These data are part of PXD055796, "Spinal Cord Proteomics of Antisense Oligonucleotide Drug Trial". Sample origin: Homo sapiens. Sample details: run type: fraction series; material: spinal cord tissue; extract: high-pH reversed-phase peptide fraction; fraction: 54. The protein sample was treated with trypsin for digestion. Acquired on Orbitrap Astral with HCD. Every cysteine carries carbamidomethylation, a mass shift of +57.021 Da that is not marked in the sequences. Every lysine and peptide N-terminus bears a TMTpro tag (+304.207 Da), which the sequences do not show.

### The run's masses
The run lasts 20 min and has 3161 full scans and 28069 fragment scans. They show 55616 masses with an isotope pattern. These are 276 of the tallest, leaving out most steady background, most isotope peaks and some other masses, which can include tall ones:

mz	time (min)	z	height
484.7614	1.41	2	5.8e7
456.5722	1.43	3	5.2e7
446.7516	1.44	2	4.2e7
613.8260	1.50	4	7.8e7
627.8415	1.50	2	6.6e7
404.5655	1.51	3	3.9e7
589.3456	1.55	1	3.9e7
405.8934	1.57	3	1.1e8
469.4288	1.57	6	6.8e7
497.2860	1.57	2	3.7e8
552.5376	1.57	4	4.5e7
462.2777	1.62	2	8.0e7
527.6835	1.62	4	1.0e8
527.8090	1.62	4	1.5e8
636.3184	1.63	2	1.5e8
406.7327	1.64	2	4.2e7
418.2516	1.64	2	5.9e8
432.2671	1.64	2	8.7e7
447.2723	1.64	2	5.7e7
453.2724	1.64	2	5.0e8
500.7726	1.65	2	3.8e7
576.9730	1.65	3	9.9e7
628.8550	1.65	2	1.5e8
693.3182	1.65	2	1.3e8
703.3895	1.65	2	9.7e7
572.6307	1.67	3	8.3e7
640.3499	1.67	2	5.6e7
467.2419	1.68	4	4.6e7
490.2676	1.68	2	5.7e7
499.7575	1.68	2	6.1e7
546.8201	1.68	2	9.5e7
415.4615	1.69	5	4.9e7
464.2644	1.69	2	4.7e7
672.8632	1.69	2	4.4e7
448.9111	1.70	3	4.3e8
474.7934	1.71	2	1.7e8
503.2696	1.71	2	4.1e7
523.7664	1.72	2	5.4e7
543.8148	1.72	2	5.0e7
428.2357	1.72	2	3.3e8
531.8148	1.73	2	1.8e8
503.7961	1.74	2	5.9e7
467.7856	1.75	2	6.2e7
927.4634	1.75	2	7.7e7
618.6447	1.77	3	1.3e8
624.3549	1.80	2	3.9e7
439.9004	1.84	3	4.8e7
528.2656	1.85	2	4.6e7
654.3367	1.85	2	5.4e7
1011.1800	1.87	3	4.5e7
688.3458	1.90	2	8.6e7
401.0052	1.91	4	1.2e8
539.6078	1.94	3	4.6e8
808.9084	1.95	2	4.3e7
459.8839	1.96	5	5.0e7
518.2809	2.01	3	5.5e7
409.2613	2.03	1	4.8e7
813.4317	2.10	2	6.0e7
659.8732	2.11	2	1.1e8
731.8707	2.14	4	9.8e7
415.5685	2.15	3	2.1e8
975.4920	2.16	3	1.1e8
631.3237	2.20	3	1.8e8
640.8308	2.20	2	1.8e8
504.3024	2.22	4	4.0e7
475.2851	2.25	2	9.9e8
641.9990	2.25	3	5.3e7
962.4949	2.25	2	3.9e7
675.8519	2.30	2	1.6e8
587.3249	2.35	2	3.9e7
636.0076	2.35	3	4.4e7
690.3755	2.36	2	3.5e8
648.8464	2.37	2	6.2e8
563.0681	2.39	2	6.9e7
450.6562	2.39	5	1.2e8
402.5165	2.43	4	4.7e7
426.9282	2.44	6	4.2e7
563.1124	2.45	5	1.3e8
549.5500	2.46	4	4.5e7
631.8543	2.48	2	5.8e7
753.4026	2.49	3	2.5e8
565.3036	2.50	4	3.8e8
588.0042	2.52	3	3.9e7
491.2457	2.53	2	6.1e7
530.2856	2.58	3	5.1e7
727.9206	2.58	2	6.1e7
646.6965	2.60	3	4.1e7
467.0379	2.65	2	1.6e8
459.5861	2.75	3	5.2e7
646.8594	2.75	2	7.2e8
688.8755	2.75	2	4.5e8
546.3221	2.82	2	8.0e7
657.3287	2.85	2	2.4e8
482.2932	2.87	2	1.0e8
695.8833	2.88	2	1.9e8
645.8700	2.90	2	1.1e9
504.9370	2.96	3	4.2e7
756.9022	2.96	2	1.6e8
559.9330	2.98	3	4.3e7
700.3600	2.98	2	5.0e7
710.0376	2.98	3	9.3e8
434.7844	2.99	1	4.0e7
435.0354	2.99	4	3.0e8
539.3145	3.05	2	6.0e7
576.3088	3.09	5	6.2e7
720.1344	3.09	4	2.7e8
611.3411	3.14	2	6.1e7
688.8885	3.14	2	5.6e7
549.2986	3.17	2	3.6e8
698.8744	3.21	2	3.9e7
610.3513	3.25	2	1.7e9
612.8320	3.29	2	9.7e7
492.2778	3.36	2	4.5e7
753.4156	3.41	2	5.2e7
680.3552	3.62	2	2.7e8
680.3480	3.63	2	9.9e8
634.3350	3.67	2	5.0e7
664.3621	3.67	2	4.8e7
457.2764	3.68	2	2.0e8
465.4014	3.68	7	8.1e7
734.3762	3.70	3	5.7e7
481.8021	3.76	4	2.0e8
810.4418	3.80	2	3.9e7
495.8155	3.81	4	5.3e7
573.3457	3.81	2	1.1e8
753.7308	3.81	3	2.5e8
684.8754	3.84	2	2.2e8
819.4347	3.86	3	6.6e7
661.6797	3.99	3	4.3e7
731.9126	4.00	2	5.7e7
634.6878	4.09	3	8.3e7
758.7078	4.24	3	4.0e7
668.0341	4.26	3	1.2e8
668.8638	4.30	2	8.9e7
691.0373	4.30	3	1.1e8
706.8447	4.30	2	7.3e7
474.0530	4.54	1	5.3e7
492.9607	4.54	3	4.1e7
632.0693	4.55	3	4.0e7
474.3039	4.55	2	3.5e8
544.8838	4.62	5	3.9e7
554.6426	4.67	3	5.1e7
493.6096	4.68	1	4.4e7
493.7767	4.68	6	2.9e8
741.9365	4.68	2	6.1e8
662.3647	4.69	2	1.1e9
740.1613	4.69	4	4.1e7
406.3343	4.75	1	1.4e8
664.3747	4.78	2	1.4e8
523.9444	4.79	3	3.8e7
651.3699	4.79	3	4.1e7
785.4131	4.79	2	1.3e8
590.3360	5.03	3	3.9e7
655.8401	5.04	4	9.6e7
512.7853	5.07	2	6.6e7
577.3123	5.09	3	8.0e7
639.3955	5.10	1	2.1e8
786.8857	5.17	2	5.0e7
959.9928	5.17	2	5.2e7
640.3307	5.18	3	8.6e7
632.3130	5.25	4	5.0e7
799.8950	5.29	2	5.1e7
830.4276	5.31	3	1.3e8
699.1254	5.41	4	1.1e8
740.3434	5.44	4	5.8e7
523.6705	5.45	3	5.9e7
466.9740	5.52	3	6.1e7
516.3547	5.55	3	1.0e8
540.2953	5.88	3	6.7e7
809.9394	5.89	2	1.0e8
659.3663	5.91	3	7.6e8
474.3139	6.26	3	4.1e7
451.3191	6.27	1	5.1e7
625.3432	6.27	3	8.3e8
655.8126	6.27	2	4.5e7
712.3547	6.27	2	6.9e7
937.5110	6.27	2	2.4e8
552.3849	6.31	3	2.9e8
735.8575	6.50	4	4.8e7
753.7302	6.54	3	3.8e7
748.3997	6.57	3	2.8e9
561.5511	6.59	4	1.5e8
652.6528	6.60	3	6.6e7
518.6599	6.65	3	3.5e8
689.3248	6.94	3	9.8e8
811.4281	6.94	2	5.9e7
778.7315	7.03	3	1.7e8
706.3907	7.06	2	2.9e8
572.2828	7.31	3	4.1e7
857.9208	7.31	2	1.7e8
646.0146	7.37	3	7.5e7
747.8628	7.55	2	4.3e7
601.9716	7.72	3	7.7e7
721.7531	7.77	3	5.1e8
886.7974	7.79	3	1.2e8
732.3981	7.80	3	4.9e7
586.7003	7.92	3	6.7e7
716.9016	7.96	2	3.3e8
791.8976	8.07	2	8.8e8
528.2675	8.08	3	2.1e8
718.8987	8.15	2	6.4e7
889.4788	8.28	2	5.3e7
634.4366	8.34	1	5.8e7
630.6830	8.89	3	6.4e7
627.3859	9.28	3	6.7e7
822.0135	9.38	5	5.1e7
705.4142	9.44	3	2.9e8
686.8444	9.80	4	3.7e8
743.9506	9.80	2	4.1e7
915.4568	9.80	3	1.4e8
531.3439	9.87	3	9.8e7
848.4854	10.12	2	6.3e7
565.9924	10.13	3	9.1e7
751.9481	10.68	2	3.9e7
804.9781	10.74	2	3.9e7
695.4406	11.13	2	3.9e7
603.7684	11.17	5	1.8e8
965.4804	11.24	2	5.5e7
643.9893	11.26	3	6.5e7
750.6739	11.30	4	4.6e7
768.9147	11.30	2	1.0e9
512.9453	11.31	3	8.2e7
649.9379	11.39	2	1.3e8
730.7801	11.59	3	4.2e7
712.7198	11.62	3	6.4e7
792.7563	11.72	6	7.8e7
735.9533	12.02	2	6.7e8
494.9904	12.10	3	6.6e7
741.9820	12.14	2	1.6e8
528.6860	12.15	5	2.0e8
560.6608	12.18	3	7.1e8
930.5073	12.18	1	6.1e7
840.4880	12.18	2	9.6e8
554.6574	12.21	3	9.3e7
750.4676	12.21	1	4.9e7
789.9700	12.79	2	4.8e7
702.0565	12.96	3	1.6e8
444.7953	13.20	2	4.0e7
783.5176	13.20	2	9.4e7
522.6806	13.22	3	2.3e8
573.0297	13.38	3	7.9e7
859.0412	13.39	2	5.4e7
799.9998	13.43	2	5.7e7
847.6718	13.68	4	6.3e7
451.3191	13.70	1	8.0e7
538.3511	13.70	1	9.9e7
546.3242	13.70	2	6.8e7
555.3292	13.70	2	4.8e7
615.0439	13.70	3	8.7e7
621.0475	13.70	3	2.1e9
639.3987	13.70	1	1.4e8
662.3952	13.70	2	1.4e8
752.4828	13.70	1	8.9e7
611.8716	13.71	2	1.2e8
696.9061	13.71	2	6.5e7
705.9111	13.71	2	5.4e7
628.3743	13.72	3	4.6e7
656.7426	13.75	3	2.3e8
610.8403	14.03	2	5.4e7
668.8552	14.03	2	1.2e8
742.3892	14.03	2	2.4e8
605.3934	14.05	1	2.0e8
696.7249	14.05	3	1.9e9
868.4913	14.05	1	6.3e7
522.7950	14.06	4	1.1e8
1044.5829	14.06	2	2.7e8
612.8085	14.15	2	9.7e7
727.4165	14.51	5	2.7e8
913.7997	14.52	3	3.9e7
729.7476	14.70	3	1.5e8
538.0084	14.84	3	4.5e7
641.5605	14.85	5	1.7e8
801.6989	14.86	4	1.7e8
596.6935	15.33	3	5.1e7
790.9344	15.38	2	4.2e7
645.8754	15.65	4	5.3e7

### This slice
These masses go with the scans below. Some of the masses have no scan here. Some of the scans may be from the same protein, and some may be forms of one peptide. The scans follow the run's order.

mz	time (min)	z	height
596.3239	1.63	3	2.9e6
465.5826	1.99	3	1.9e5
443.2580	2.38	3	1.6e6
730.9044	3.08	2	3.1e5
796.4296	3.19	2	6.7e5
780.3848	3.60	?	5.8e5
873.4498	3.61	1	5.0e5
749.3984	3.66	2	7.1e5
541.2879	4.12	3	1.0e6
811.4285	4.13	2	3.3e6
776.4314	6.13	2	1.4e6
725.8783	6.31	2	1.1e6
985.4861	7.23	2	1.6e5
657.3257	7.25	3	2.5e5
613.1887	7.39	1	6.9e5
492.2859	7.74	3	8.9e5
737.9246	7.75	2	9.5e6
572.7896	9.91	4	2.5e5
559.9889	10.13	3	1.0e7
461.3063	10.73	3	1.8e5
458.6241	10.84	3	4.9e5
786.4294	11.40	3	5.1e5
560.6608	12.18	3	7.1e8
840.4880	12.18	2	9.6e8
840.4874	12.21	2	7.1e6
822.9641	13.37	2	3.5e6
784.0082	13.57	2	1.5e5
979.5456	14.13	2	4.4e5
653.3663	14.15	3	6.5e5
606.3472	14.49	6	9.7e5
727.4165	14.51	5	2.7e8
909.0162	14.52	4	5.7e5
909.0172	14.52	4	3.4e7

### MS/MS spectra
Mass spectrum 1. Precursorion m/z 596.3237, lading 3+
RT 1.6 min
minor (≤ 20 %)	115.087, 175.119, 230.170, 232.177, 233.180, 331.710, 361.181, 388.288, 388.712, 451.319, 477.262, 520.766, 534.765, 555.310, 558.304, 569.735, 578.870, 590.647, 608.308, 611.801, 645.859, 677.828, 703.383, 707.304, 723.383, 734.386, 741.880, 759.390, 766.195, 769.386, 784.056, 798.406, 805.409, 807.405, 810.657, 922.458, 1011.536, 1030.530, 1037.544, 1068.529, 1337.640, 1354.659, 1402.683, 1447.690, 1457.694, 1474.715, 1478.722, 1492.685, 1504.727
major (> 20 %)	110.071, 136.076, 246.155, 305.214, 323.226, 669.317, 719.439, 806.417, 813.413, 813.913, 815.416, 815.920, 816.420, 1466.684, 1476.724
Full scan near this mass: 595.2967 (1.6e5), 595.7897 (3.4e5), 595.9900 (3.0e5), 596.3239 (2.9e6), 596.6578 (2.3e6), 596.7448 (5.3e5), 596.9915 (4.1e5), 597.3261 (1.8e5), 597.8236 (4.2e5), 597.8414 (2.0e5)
What it could be:
1. GREEYEGPNK, 0.90
Assigned peaks:
136.08  imm(Y)
305.21  intact tag
331.71  y3^2
388.71  b4^2
451.32  y1
534.77  b6^2
590.65  precursor-NH3^3
611.80  b8^2
719.44  y4
759.39  b4-NH3
922.46  b5-NH3
1011.54  y6
1068.53  b6

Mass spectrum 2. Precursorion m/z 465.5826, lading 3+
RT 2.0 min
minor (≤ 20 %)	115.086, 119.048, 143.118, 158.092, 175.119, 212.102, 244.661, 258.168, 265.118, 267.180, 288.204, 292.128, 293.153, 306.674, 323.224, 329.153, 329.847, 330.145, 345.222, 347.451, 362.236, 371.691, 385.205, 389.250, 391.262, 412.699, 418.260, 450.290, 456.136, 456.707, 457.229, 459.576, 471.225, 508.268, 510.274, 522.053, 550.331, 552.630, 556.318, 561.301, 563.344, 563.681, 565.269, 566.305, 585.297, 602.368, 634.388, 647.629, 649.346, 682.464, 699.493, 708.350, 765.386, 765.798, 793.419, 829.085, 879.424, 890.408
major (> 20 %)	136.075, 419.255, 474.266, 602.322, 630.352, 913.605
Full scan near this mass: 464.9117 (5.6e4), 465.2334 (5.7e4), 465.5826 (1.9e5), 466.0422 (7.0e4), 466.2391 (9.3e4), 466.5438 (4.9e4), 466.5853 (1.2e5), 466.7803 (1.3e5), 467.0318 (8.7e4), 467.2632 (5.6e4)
What it could be:
1. GGPNYQEGLR, 0.99
Assigned peaks:
136.08  imm(Y)
158.09  y1-NH3
175.12  y1
212.10  internal PN
288.20  y2
292.13  internal YQ
293.15  y5-NH3^2
345.22  y3
362.24  b1
391.26  a2
419.26  b2
459.58  precursor-H2O^3
474.27  y4
585.30  y5-NH3
602.32  y5
630.35  b4
765.39  y6
793.42  b5
879.42  y7

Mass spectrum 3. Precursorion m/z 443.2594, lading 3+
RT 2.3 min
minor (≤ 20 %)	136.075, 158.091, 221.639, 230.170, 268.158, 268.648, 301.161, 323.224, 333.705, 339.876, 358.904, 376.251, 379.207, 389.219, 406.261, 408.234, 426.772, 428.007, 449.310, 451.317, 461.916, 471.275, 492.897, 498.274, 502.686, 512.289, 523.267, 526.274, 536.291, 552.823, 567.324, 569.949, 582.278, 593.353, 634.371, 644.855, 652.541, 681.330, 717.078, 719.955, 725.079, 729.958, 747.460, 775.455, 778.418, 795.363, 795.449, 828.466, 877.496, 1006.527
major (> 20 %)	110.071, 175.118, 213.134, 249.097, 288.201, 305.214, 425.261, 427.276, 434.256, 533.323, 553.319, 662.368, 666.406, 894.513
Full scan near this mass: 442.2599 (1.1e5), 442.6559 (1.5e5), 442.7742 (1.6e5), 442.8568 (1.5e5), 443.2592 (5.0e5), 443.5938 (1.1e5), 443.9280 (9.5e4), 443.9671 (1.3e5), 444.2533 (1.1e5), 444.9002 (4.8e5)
What it could be:
1. EVELQHIR, 0.85
2. EVELQHLR, 0.10
The sequence fits with Ile and with Leu.
Assigned peaks, taking the likeliest candidate:
110.07  imm(H)
158.09  y1-NH3
175.12  y1
213.13  y3^2
268.65  y4-NH3^2
288.20  y2
305.21  intact tag
333.71  y5^2
379.21  internal LQH
389.22  y6-H2O^2
406.26  a1
408.23  y3-NH3
425.26  y3
434.26  b1
533.32  b2
536.29  y4-NH3
553.32  y4
634.37  a3
662.37  b3
666.41  y5
747.46  a4
775.46  b4
778.42  y6-NH3
795.45  y6
877.50  y7-NH3
894.51  y7

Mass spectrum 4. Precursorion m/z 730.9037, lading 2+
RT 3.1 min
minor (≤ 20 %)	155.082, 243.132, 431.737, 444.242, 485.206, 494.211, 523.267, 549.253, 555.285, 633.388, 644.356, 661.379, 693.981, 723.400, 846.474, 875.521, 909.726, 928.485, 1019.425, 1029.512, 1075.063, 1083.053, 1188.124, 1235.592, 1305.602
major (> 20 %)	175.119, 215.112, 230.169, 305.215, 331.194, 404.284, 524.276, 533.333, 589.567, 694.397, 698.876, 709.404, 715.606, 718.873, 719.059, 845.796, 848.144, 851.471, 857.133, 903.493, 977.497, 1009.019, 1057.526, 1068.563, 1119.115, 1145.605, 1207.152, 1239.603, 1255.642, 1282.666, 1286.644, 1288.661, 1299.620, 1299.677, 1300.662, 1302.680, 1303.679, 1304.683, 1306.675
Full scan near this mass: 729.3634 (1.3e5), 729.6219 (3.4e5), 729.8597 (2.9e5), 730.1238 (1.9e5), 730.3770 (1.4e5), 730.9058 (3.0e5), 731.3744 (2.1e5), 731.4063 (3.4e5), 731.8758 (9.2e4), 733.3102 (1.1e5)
What it could be:
1. VEQIEAGTPGR, 0.99
Assigned peaks:
175.12  y1
215.11  y2-NH3
305.22  intact tag
404.28  b1
533.33  b2
633.39  a3
644.36  b3-NH3
661.38  b3
875.52  a5
903.49  b5
928.49  y9
1057.53  y10

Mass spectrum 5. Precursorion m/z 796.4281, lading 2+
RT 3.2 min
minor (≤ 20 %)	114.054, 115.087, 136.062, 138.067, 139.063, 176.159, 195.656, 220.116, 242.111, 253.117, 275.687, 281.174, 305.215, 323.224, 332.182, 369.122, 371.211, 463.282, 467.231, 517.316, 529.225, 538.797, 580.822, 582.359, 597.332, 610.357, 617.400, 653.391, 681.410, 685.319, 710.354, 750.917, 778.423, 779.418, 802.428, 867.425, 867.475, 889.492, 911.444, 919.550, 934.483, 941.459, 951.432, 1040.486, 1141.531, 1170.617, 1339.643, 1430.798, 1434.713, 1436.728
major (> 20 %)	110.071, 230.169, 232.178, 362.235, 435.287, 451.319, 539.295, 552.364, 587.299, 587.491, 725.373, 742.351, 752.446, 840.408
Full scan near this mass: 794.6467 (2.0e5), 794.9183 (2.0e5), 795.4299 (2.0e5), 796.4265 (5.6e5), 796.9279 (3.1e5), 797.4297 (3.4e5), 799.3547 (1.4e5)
What it could be:
1. GTFDN[Deamidated]AETK, 0.99
Assigned peaks:
305.22  intact tag
362.24  b1
435.29  a2
451.32  y1
463.28  b2
552.36  y2
582.36  a3
610.36  b3
681.41  y3
725.37  b4
752.45  y4
840.41  b5
867.48  y5
911.44  b6
1040.49  b7
1141.53  b8

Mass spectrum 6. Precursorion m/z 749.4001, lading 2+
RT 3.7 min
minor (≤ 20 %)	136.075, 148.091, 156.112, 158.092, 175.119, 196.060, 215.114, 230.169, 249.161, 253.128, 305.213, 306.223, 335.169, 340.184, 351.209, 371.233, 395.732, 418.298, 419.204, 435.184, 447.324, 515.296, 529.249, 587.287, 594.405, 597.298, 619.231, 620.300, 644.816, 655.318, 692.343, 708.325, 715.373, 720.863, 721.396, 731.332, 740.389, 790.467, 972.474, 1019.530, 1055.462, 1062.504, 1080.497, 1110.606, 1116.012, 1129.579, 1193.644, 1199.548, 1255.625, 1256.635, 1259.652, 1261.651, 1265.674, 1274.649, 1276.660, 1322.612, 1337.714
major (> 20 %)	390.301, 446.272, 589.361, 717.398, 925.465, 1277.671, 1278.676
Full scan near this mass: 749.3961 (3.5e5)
What it could be:
1. IETAAM[Oxidation]DGTLR, 0.90
Assigned peaks:
158.09  y1-NH3
175.12  y1
305.21  intact tag
390.30  a1
418.30  b1
446.27  y4
715.37  y7-CH4SO
717.40  precursor-CH4SO^2
740.39  precursor-H2O^2
790.47  b5
1080.50  y10

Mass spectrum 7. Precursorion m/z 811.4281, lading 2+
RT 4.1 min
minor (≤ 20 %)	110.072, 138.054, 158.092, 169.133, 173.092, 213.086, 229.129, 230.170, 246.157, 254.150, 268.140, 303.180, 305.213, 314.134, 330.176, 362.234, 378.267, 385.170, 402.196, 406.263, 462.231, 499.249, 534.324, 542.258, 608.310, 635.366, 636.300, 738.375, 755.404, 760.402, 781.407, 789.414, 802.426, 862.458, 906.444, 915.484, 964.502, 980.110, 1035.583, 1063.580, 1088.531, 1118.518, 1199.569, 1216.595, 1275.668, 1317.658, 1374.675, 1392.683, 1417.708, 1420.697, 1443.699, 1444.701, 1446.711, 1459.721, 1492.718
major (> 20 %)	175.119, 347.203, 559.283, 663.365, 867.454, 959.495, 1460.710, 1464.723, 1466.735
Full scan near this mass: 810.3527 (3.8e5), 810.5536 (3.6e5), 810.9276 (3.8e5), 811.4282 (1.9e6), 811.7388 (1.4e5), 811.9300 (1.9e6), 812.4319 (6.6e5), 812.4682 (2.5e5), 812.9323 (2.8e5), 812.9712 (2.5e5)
What it could be:
1. TQEFGPVPDTAR, 0.99
Assigned peaks:
158.09  y1-NH3
173.09  internal TA
175.12  y1
213.09  internal PD
229.13  y2-NH3
246.16  y2
254.15  internal GPV
305.21  intact tag
314.13  internal PDT
330.18  y3-NH3
347.20  y3
378.27  a1
385.17  internal PDTA
406.26  b1
462.23  y4
534.32  b2
542.26  y5-NH3
559.28  y5
635.37  a3
663.37  b3
738.38  y7-NH3
755.40  y7
802.43  precursor-H2O^2
867.45  b5
959.50  y9
964.50  b6
1035.58  a7
1063.58  b7
1088.53  y10
1199.57  y11-NH3
1216.60  y11
1275.67  b9

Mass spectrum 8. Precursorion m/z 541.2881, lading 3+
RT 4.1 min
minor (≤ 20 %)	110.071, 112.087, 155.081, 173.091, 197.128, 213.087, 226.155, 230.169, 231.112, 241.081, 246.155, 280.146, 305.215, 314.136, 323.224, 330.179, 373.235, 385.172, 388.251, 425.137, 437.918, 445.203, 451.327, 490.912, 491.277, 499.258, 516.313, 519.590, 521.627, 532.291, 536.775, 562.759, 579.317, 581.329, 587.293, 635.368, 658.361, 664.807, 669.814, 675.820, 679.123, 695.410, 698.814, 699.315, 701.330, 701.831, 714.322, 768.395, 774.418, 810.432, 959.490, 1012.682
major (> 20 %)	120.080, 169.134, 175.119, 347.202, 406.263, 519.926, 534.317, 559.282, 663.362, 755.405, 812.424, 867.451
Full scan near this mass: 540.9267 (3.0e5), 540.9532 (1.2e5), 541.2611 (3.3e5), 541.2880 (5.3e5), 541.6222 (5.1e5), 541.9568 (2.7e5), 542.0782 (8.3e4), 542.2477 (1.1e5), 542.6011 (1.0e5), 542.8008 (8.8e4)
Same neutral mass as scan 7, in a different charge state and at about the same time. Recurring here: scan 7's b3, b5, y1, y2, y3, y5, y7 and y9.
What it could be:
1. TQEFGPVPDTAR, 0.99
Assigned peaks:
112.09  imm(R-NH3)
120.08  imm(F)
155.08  internal GP
169.13  internal PV-CO
173.09  internal TA
175.12  y1
197.13  internal PV
213.09  internal PD
246.16  y2
280.15  y5^2
305.22  intact tag
314.14  internal PDT
330.18  y3-NH3
347.20  y3
385.17  internal PDTA
406.26  b1
445.20  y4-NH3
516.31  b2-H2O
534.32  b2
559.28  y5
635.37  a3
658.36  y6
663.36  b3
755.41  y7
810.43  b4
812.42  y8
867.45  b5
959.49  y9

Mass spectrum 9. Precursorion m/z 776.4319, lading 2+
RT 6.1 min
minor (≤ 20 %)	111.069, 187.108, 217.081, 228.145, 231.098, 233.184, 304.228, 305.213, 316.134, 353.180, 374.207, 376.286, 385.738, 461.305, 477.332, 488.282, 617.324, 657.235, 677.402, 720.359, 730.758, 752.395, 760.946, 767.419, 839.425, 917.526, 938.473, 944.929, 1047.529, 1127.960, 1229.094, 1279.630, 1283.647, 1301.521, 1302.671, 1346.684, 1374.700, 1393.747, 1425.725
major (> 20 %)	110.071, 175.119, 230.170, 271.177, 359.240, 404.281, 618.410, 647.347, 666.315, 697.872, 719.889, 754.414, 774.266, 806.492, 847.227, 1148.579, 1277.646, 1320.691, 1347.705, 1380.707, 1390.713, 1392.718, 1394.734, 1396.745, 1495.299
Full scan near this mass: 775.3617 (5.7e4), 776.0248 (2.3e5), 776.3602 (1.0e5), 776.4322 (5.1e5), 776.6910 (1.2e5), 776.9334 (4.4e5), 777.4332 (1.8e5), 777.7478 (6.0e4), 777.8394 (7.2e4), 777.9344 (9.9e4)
What it could be:
1. VTLTSEEEARL, 0.99
Assigned peaks:
271.18  y2-NH3
305.21  intact tag
359.24  y3
376.29  a1
404.28  b1
477.33  a2
488.28  y4
617.32  y5
618.41  b3
767.42  precursor-H2O^2
806.49  b5
917.53  b6-H2O
1047.53  y9
1148.58  y10

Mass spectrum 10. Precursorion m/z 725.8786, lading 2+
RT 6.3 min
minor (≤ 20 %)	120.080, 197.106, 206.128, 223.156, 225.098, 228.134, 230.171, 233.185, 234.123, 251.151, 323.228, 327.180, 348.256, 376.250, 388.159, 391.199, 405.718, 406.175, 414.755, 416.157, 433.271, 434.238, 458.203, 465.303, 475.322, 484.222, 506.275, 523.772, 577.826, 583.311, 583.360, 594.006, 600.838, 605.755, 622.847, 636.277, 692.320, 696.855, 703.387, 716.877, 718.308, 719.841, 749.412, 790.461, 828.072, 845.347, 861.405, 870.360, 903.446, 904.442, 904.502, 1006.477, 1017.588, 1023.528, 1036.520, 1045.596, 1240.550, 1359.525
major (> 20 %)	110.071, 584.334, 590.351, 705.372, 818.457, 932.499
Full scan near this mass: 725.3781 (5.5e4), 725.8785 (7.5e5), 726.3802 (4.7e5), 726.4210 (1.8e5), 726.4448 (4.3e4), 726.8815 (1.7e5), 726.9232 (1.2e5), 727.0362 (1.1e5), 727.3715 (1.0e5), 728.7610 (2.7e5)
What it could be:
1. AVDDLNLHSY, 0.99
Assigned peaks:
110.07  imm(H)
223.16  internal LH-CO
225.10  internal HS
228.13  internal LN
251.15  internal LH
348.26  a1
376.25  b1
388.16  y3-H2O
406.18  y3
475.32  b2
583.31  b8-NH3^2
590.35  b3
705.37  b4
716.88  precursor-H2O^2
790.46  a5
818.46  b5
861.41  y7
904.50  a6
932.50  b6
1017.59  a7
1045.60  b7

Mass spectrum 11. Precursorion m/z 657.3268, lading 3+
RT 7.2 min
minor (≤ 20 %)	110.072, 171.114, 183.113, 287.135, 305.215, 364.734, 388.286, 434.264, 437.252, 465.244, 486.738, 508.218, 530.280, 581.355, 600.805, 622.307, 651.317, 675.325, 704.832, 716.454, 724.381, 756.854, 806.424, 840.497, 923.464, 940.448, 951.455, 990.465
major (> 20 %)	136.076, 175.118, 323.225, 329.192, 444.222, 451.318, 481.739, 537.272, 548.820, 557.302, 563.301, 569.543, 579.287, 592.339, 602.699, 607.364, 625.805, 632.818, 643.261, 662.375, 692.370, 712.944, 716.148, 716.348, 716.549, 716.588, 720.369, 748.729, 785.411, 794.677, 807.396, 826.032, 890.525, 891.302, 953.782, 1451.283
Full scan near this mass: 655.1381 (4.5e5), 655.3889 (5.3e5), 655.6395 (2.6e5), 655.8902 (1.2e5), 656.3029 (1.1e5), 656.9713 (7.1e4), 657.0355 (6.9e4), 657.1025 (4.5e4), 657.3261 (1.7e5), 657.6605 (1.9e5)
What it could be:
1. CNLDGSGLEVIDAM[Oxidation]R, 0.99
Assigned peaks:
175.12  y1
305.22  intact tag
329.19  y3-CH4SO
437.25  a1
444.22  y4-CH4SO
465.24  b1
508.22  y4
557.30  y5-CH4SO
579.29  b2
651.32  precursor-H2O^3
692.37  b3
720.37  y6
785.41  y7-CH4SO
807.40  b4
951.46  b6
990.47  b7-H2O

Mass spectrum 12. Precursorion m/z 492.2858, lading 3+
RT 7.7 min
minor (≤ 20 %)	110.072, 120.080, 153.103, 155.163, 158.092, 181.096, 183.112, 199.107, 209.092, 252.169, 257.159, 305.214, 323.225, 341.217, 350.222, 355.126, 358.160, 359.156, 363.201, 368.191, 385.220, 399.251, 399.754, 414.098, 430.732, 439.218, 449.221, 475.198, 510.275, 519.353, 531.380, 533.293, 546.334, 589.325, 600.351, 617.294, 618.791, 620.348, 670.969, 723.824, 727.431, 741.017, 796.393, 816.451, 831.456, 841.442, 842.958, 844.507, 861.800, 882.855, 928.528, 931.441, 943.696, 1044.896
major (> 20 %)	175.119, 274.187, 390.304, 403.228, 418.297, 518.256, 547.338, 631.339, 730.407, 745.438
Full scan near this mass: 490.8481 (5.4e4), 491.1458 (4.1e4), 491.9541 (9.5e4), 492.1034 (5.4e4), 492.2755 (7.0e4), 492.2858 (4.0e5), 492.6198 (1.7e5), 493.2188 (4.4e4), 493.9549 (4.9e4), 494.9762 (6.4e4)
What it could be:
1. LEPTVIDEVR, 0.99
Assigned peaks:
158.09  y1-NH3
175.12  y1
181.10  internal PT-H2O
199.11  internal PT
257.16  y2-NH3
274.19  y2
305.21  intact tag
358.16  internal IDE
385.22  y3-H2O
390.30  a1
403.23  y3
418.30  b1
518.26  y4
547.34  b2
631.34  y5
727.43  b4-H2O
730.41  y6
745.44  b4
831.46  y7
844.51  b5

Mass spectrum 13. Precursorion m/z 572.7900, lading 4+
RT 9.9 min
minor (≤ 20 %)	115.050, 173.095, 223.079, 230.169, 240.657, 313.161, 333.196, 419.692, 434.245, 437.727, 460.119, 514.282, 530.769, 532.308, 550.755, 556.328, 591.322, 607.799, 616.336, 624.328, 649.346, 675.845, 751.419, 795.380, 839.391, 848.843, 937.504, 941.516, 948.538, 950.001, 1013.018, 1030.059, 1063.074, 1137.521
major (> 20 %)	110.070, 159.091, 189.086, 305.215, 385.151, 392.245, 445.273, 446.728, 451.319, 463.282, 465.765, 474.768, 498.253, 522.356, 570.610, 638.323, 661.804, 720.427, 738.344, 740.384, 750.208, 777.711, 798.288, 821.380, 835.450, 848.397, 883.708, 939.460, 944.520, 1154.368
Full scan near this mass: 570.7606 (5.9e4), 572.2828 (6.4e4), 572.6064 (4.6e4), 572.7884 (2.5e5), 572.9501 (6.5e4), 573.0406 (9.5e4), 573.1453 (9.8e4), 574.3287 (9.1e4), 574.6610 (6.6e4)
What it could be:
1. SACDTVDTWLDDT[Dehydrated]AK, 0.50
2. SACDTVDTWLDD[Dehydrated]TAK, 0.35
3. SACDTVDTWLD[Dehydrated]DTAK, 0.05
The peaks do not settle the modification site.
Assigned peaks, taking the likeliest candidate:
159.09  imm(W)
305.22  intact tag
392.25  b1
445.27  b2-H2O
451.32  y1
463.28  b2
465.77  y6-H2O^2
474.77  y6^2
522.36  y2
675.85  y9^2
720.43  y4
738.34  b4
821.38  b5-H2O
835.45  y5
839.39  b5
948.54  y6

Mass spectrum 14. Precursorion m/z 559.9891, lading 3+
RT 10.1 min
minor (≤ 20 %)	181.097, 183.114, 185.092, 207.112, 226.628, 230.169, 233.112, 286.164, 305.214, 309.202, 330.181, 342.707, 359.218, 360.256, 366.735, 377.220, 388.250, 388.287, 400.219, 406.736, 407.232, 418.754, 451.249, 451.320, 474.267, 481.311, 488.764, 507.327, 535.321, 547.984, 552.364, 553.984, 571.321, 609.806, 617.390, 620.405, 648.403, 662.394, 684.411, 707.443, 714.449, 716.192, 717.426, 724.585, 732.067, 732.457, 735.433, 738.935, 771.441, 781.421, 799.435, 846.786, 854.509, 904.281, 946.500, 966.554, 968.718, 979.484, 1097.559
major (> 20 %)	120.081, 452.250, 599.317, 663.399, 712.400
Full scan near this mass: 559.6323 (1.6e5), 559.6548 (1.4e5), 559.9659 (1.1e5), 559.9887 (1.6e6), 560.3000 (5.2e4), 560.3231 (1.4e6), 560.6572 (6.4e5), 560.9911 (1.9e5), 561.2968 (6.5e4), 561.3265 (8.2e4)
What it could be:
1. M[Oxidation]FLSFPT[Dehydrated]TK, 0.85
Assigned peaks:
120.08  imm(F)
181.10  internal PT[Dehydrated]
185.09  internal T[Dehydrated]T
305.21  intact tag
309.20  y3-H2O^2
366.74  y4^2
451.32  y1
452.25  b1
535.32  b2-CH4SO
552.36  y2
553.98  precursor-H2O^3
571.32  a2
599.32  b2
617.39  y3-H2O
648.40  b3-CH4SO
684.41  a3
712.40  b3
714.45  y4-H2O
732.46  y4
735.43  b4-CH4SO
771.44  a4
781.42  b4-H2O
799.44  b4
946.50  b5
966.55  y6

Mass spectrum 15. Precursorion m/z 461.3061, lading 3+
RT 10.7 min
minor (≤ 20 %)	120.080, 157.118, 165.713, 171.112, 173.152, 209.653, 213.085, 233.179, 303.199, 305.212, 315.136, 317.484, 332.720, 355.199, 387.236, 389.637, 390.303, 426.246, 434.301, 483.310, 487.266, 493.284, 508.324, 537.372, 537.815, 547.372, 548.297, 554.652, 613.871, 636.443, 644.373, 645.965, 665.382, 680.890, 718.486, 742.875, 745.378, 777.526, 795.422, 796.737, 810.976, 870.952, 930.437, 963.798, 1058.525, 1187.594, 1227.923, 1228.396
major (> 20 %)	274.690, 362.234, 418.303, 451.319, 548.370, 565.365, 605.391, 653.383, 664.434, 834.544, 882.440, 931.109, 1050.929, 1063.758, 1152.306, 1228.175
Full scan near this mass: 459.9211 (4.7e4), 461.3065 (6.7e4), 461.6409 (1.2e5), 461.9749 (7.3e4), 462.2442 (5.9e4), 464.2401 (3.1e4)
What it could be:
1. IFVLGPK, 0.80
2. IFVIGPK, 0.20
The sequence fits with Ile and with Leu.
Assigned peaks, taking the likeliest candidate:
120.08  imm(F)
171.11  internal LG
274.69  y2^2
303.20  y3^2
305.21  intact tag
390.30  a1
418.30  b1
434.30  y1-NH3
451.32  y1
537.37  a2
548.37  y2
565.37  b2
605.39  y3
636.44  a3
664.43  b3
718.49  y4
777.53  b4
834.54  b5

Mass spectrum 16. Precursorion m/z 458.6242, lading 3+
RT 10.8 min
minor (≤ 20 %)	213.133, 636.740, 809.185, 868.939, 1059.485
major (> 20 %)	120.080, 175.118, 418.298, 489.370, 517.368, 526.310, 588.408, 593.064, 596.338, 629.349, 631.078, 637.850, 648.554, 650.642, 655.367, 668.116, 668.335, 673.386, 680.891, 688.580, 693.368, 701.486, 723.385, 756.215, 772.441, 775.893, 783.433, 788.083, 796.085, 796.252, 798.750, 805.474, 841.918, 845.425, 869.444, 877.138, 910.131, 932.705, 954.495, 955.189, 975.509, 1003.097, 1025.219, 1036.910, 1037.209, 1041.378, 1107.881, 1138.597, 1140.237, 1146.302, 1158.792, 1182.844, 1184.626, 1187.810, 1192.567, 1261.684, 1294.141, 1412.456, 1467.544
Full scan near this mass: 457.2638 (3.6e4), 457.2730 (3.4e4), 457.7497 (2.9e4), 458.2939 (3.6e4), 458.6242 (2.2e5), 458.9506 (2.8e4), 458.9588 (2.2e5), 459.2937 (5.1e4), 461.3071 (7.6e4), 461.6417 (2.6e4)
What it could be:
1. LVAIFTHLR, 0.99
Assigned peaks:
120.08  imm(F)
175.12  y1
213.13  y3^2
418.30  b1
489.37  a2
517.37  b2
526.31  y4
588.41  b3
655.37  y5-H2O
673.39  y5
701.49  b4

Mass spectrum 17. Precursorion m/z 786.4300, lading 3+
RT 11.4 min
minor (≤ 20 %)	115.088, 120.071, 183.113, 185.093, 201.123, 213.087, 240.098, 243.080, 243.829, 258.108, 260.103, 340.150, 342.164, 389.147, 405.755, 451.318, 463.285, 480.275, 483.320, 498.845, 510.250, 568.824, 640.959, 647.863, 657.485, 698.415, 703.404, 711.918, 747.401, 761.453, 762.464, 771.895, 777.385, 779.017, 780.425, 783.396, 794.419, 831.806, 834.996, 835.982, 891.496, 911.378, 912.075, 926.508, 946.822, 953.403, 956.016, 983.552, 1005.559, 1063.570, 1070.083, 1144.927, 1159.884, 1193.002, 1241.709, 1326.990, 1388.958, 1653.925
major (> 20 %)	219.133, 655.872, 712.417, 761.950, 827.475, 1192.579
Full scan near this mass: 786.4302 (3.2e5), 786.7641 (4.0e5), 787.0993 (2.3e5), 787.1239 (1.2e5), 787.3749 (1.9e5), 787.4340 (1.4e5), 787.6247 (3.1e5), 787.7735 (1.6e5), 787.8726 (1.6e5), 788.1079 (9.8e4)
What it could be:
1. KVEETDIVMQEVETV, 0.99
Assigned peaks:
201.12  y2-H2O
219.13  y2
240.10  internal QE-H2O
258.11  internal QE
260.10  internal MQ
389.15  internal MQE
483.32  b3^2
655.87  b6^2
703.40  b7-H2O^2
712.42  b7^2
761.95  b8^2
780.43  precursor-H2O^3
827.48  b9^2
891.50  b10^2
956.02  b11^2
1005.56  b12^2
1070.08  b13^2
1653.93  b9

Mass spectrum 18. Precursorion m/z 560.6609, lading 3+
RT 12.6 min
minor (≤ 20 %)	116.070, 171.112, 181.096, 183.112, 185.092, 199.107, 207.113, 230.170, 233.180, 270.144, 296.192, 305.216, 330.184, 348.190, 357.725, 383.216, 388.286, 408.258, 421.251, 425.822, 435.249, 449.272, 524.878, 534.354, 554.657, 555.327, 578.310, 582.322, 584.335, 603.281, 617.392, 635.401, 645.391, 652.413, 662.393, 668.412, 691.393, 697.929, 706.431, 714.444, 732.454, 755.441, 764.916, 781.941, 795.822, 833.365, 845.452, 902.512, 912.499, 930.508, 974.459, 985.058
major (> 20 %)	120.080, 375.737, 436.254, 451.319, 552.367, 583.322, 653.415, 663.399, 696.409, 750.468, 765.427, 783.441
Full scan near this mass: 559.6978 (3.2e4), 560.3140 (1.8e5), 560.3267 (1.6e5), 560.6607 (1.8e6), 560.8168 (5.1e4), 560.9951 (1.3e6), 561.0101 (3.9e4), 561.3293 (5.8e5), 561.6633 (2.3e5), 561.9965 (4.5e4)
What it could be:
1. MFLSFPTTK, 0.99
Assigned peaks:
120.08  imm(F)
171.11  internal PT-CO
181.10  internal PT-H2O
199.11  internal PT
305.22  intact tag
330.18  internal FLS-H2O
348.19  internal FLS
375.74  y4^2
408.26  a1
436.25  b1
449.27  y5^2
451.32  y1
534.35  y2-H2O
552.37  y2
554.66  precursor-H2O^3
555.33  a2
583.32  b2
635.40  y3-H2O
653.42  y3
668.41  a3
696.41  b3
732.45  y4-H2O
750.47  y4
755.44  a4
765.43  b4-H2O
783.44  b4
902.51  a5
912.50  b5-H2O
930.51  b5

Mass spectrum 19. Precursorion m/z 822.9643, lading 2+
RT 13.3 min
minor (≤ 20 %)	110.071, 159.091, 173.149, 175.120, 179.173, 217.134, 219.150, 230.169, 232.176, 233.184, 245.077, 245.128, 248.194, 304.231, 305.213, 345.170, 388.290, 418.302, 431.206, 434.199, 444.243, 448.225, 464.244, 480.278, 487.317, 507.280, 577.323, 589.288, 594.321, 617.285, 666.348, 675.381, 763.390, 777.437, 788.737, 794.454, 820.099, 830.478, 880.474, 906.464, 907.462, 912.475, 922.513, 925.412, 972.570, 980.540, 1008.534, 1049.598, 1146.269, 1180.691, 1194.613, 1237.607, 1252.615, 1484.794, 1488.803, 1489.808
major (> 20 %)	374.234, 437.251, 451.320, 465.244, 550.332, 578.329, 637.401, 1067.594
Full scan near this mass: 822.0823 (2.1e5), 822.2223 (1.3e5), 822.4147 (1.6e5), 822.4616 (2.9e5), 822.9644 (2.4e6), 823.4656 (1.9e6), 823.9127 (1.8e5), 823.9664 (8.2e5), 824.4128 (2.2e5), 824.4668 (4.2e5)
What it could be:
1. CIPFWWK, 0.80
Assigned peaks:
159.09  imm(W)
217.13  internal PF-CO
245.13  internal PF
305.21  intact tag
431.21  internal PFW
437.25  a1
451.32  y1
465.24  b1
550.33  a2
578.33  b2
617.29  internal PFWW
637.40  y2
675.38  b3
980.54  a5
1008.53  b5
1067.59  y5
1180.69  y6
1194.61  b6

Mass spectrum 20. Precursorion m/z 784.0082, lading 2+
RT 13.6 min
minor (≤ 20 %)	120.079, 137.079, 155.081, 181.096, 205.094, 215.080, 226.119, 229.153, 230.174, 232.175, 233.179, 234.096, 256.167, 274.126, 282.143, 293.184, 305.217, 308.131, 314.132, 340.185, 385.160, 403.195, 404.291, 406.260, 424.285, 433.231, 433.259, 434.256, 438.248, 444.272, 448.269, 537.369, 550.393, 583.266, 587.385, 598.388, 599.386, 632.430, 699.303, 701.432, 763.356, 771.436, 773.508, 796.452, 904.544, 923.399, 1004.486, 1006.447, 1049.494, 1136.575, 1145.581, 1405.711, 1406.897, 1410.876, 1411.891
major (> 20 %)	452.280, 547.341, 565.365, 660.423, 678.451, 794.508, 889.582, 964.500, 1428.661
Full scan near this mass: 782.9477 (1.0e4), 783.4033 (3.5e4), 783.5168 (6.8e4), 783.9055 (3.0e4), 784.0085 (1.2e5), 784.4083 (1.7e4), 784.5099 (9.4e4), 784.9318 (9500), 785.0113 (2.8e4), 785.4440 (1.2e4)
What it could be:
1. EILIPVFK, 0.95
Assigned peaks:
120.08  imm(F)
406.26  a1
434.26  b1
547.34  b2
598.39  y2
632.43  a3
660.42  b3
773.51  b4
794.51  y4

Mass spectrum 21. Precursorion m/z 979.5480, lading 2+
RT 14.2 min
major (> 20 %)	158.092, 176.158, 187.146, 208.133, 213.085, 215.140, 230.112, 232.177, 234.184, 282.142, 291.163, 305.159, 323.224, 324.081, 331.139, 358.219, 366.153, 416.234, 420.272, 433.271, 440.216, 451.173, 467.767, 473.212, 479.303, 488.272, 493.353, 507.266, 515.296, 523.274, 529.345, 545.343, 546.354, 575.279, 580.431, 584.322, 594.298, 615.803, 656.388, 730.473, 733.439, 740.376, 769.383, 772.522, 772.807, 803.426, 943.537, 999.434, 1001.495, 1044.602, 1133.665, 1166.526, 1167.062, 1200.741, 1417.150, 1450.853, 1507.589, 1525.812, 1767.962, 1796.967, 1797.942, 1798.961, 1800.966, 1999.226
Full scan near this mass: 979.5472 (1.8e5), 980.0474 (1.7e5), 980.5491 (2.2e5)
What it could be:
1. QLIAQVMLYSQGFR, 0.90
Assigned peaks:
158.09  y1-NH3
305.16  y2-NH3
433.27  b1
507.27  y4
546.35  b2
594.30  y5
730.47  b4
1001.50  y8
1525.81  y13

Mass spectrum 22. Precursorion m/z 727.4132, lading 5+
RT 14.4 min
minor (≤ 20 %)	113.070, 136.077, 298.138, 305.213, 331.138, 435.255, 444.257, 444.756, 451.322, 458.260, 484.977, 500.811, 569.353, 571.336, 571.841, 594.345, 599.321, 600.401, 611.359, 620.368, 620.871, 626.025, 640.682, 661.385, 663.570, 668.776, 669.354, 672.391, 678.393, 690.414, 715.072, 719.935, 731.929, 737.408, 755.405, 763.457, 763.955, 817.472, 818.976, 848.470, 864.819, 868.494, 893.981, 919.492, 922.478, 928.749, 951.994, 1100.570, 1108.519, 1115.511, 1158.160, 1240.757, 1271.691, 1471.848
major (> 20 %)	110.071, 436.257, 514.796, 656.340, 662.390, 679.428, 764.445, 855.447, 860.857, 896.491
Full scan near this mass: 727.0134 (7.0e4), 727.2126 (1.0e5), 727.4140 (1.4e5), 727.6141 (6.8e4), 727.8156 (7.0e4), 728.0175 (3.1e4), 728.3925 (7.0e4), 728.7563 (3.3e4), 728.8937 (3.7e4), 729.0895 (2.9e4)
What it could be:
1. LLSHCLLVTLAAHLPAEFTPAVHASLDK, 0.90
Assigned peaks:
110.07  imm(H)
298.14  internal PAE
305.21  intact tag
451.32  y1
458.26  b5^2
514.80  b6^2
571.34  b7^2
571.84  b7^2+i
600.40  b3-H2O
620.87  b8^2
662.39  b9-H2O^2
672.39  b16^3
679.43  y3
763.46  b11^2
763.96  b11^2+i
764.45  b18^3
893.98  y14^2
1240.76  b8
1271.69  b21-H2O^2

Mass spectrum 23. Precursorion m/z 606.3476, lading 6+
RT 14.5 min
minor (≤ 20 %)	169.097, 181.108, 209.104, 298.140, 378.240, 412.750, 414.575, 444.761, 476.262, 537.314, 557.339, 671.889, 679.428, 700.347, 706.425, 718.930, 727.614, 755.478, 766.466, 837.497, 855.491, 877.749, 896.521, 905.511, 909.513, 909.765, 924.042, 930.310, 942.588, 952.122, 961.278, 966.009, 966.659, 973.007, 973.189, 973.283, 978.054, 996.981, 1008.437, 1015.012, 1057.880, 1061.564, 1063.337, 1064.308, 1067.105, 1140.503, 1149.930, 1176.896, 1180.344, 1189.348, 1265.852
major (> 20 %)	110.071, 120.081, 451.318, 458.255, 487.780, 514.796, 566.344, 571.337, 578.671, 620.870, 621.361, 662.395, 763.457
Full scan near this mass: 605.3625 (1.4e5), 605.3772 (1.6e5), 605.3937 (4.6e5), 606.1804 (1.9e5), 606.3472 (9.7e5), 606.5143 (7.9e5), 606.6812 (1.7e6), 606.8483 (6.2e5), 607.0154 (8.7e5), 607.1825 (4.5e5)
Same neutral mass as scan 22, in a different charge state and at about the same time. The peaks in common include scan 22's b5^2, b6^2, b7^2, b8^2, b11^2, y1 and y3.
What it could be:
1. LLSHCLLVTLAAHLPAEFTPAVHASLDK, 0.99
Assigned peaks:
110.07  imm(H)
120.08  imm(F)
169.10  internal PA
181.11  internal AH-CO
209.10  internal AH
298.14  internal PAE
378.24  b4^2
414.58  y9^3
451.32  y1
458.26  b5^2
476.26  internal PAVHA
487.78  y6^2
514.80  b6^2
537.31  y7^2
566.34  y2
571.34  b7^2
578.67  b13^3
620.87  b8^2
621.36  y9^2
662.40  y3-NH3
671.89  y10^2
679.43  y3
718.93  b10-H2O^2
755.48  b4
763.46  b11^2
766.47  y4
837.50  y5
924.04  b14^2

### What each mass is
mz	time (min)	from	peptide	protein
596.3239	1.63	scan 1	GREEYEGPNK	SFPQ
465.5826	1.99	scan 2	GGPNYQEGLR	ACLY
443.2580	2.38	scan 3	EVELQHIR	GOLGB1 (or a close relative)
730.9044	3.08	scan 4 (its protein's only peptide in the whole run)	VEQIEAGTPGR	TXNRD1 (rests on one peptide)
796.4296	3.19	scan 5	GTFDN[Deamidated]AETK	DYNC1H1
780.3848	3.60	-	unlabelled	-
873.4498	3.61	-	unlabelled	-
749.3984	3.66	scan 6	IETAAM[Oxidation]DGTLR	LRP1
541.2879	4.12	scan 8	TQEFGPVPDTAR	ACO2
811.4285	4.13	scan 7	TQEFGPVPDTAR	ACO2
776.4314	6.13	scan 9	VTLTSEEEARL	LDHA
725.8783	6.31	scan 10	AVDDLNLHSY	DYNC1H1
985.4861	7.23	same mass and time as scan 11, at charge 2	CNLDGSGLEVIDAM[Oxidation]R	LRP1
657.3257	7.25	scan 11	CNLDGSGLEVIDAM[Oxidation]R	LRP1
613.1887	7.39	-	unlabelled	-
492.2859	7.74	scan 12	LEPTVIDEVR	TUBA1A (or a close relative)
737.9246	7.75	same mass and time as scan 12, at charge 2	LEPTVIDEVR	TUBA1A (or a close relative)
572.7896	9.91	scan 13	SACDTVDTWLDDT[Dehydrated]AK (site uncertain)	DYNC1H1
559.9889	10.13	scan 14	M[Oxidation]FLSFPT[Dehydrated]TK	HBA1 (or a close relative)
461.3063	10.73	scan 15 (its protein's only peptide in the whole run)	IFVLGPK (I or L uncertain)	EFL1 (or a close relative) (rests on one peptide)
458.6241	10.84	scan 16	LVAIFTHLR	DYNC1H1
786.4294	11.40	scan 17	KVEETDIVMQEVETV	DYNC1H1
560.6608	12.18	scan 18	MFLSFPTTK	HBA1 (or a close relative)
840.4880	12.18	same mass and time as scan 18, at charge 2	MFLSFPTTK	HBA1 (or a close relative)
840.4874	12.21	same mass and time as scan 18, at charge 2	MFLSFPTTK	HBA1 (or a close relative)
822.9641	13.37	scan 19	CIPFWWK (uncertain)	LRP1 (or a close relative), if the peptide is right
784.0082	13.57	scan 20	EILIPVFK	ACLY
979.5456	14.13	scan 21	QLIAQVMLYSQGFR	DYNC1H1
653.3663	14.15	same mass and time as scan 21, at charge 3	QLIAQVMLYSQGFR	DYNC1H1
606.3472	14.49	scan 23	LLSHCLLVTLAAHLPAEFTPAVHASLDK	HBA1 (or a close relative)
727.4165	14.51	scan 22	LLSHCLLVTLAAHLPAEFTPAVHASLDK	HBA1 (or a close relative)
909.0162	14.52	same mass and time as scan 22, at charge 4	LLSHCLLVTLAAHLPAEFTPAVHASLDK	HBA1 (or a close relative)
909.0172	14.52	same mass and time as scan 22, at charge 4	LLSHCLLVTLAAHLPAEFTPAVHASLDK	HBA1 (or a close relative)

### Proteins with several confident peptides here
- Scans 2 and 20: 2 peptides of ATP-citrate synthase (ACLY, P53396). These scans cover residues 380-389 and 547-554 of its 1101 residues.
- Scans 5, 10, 13, 16, 17 and 21: 6 peptides of Cytoplasmic dynein 1 heavy chain 1 (DYNC1H1, Q14204). These scans cover residues 357-365, 884-893, 1091-1099, 2047-2060, 3783-3797 and 4214-4228 of its 4646 residues.
- Scans 6 and 11: 2 peptides of Prolow-density lipoprotein receptor-related protein 1 (LRP1, Q07954). These scans cover residues 1769-1783 and 4026-4036 of its 4544 residues. Scan 19 may belong here too.
- Scans 14, 18, 22 and 23: 2 peptides of Hemoglobin subunit alpha (HBA1, P69905). These scans cover residues 33-41 and 101-128 of its 142 residues.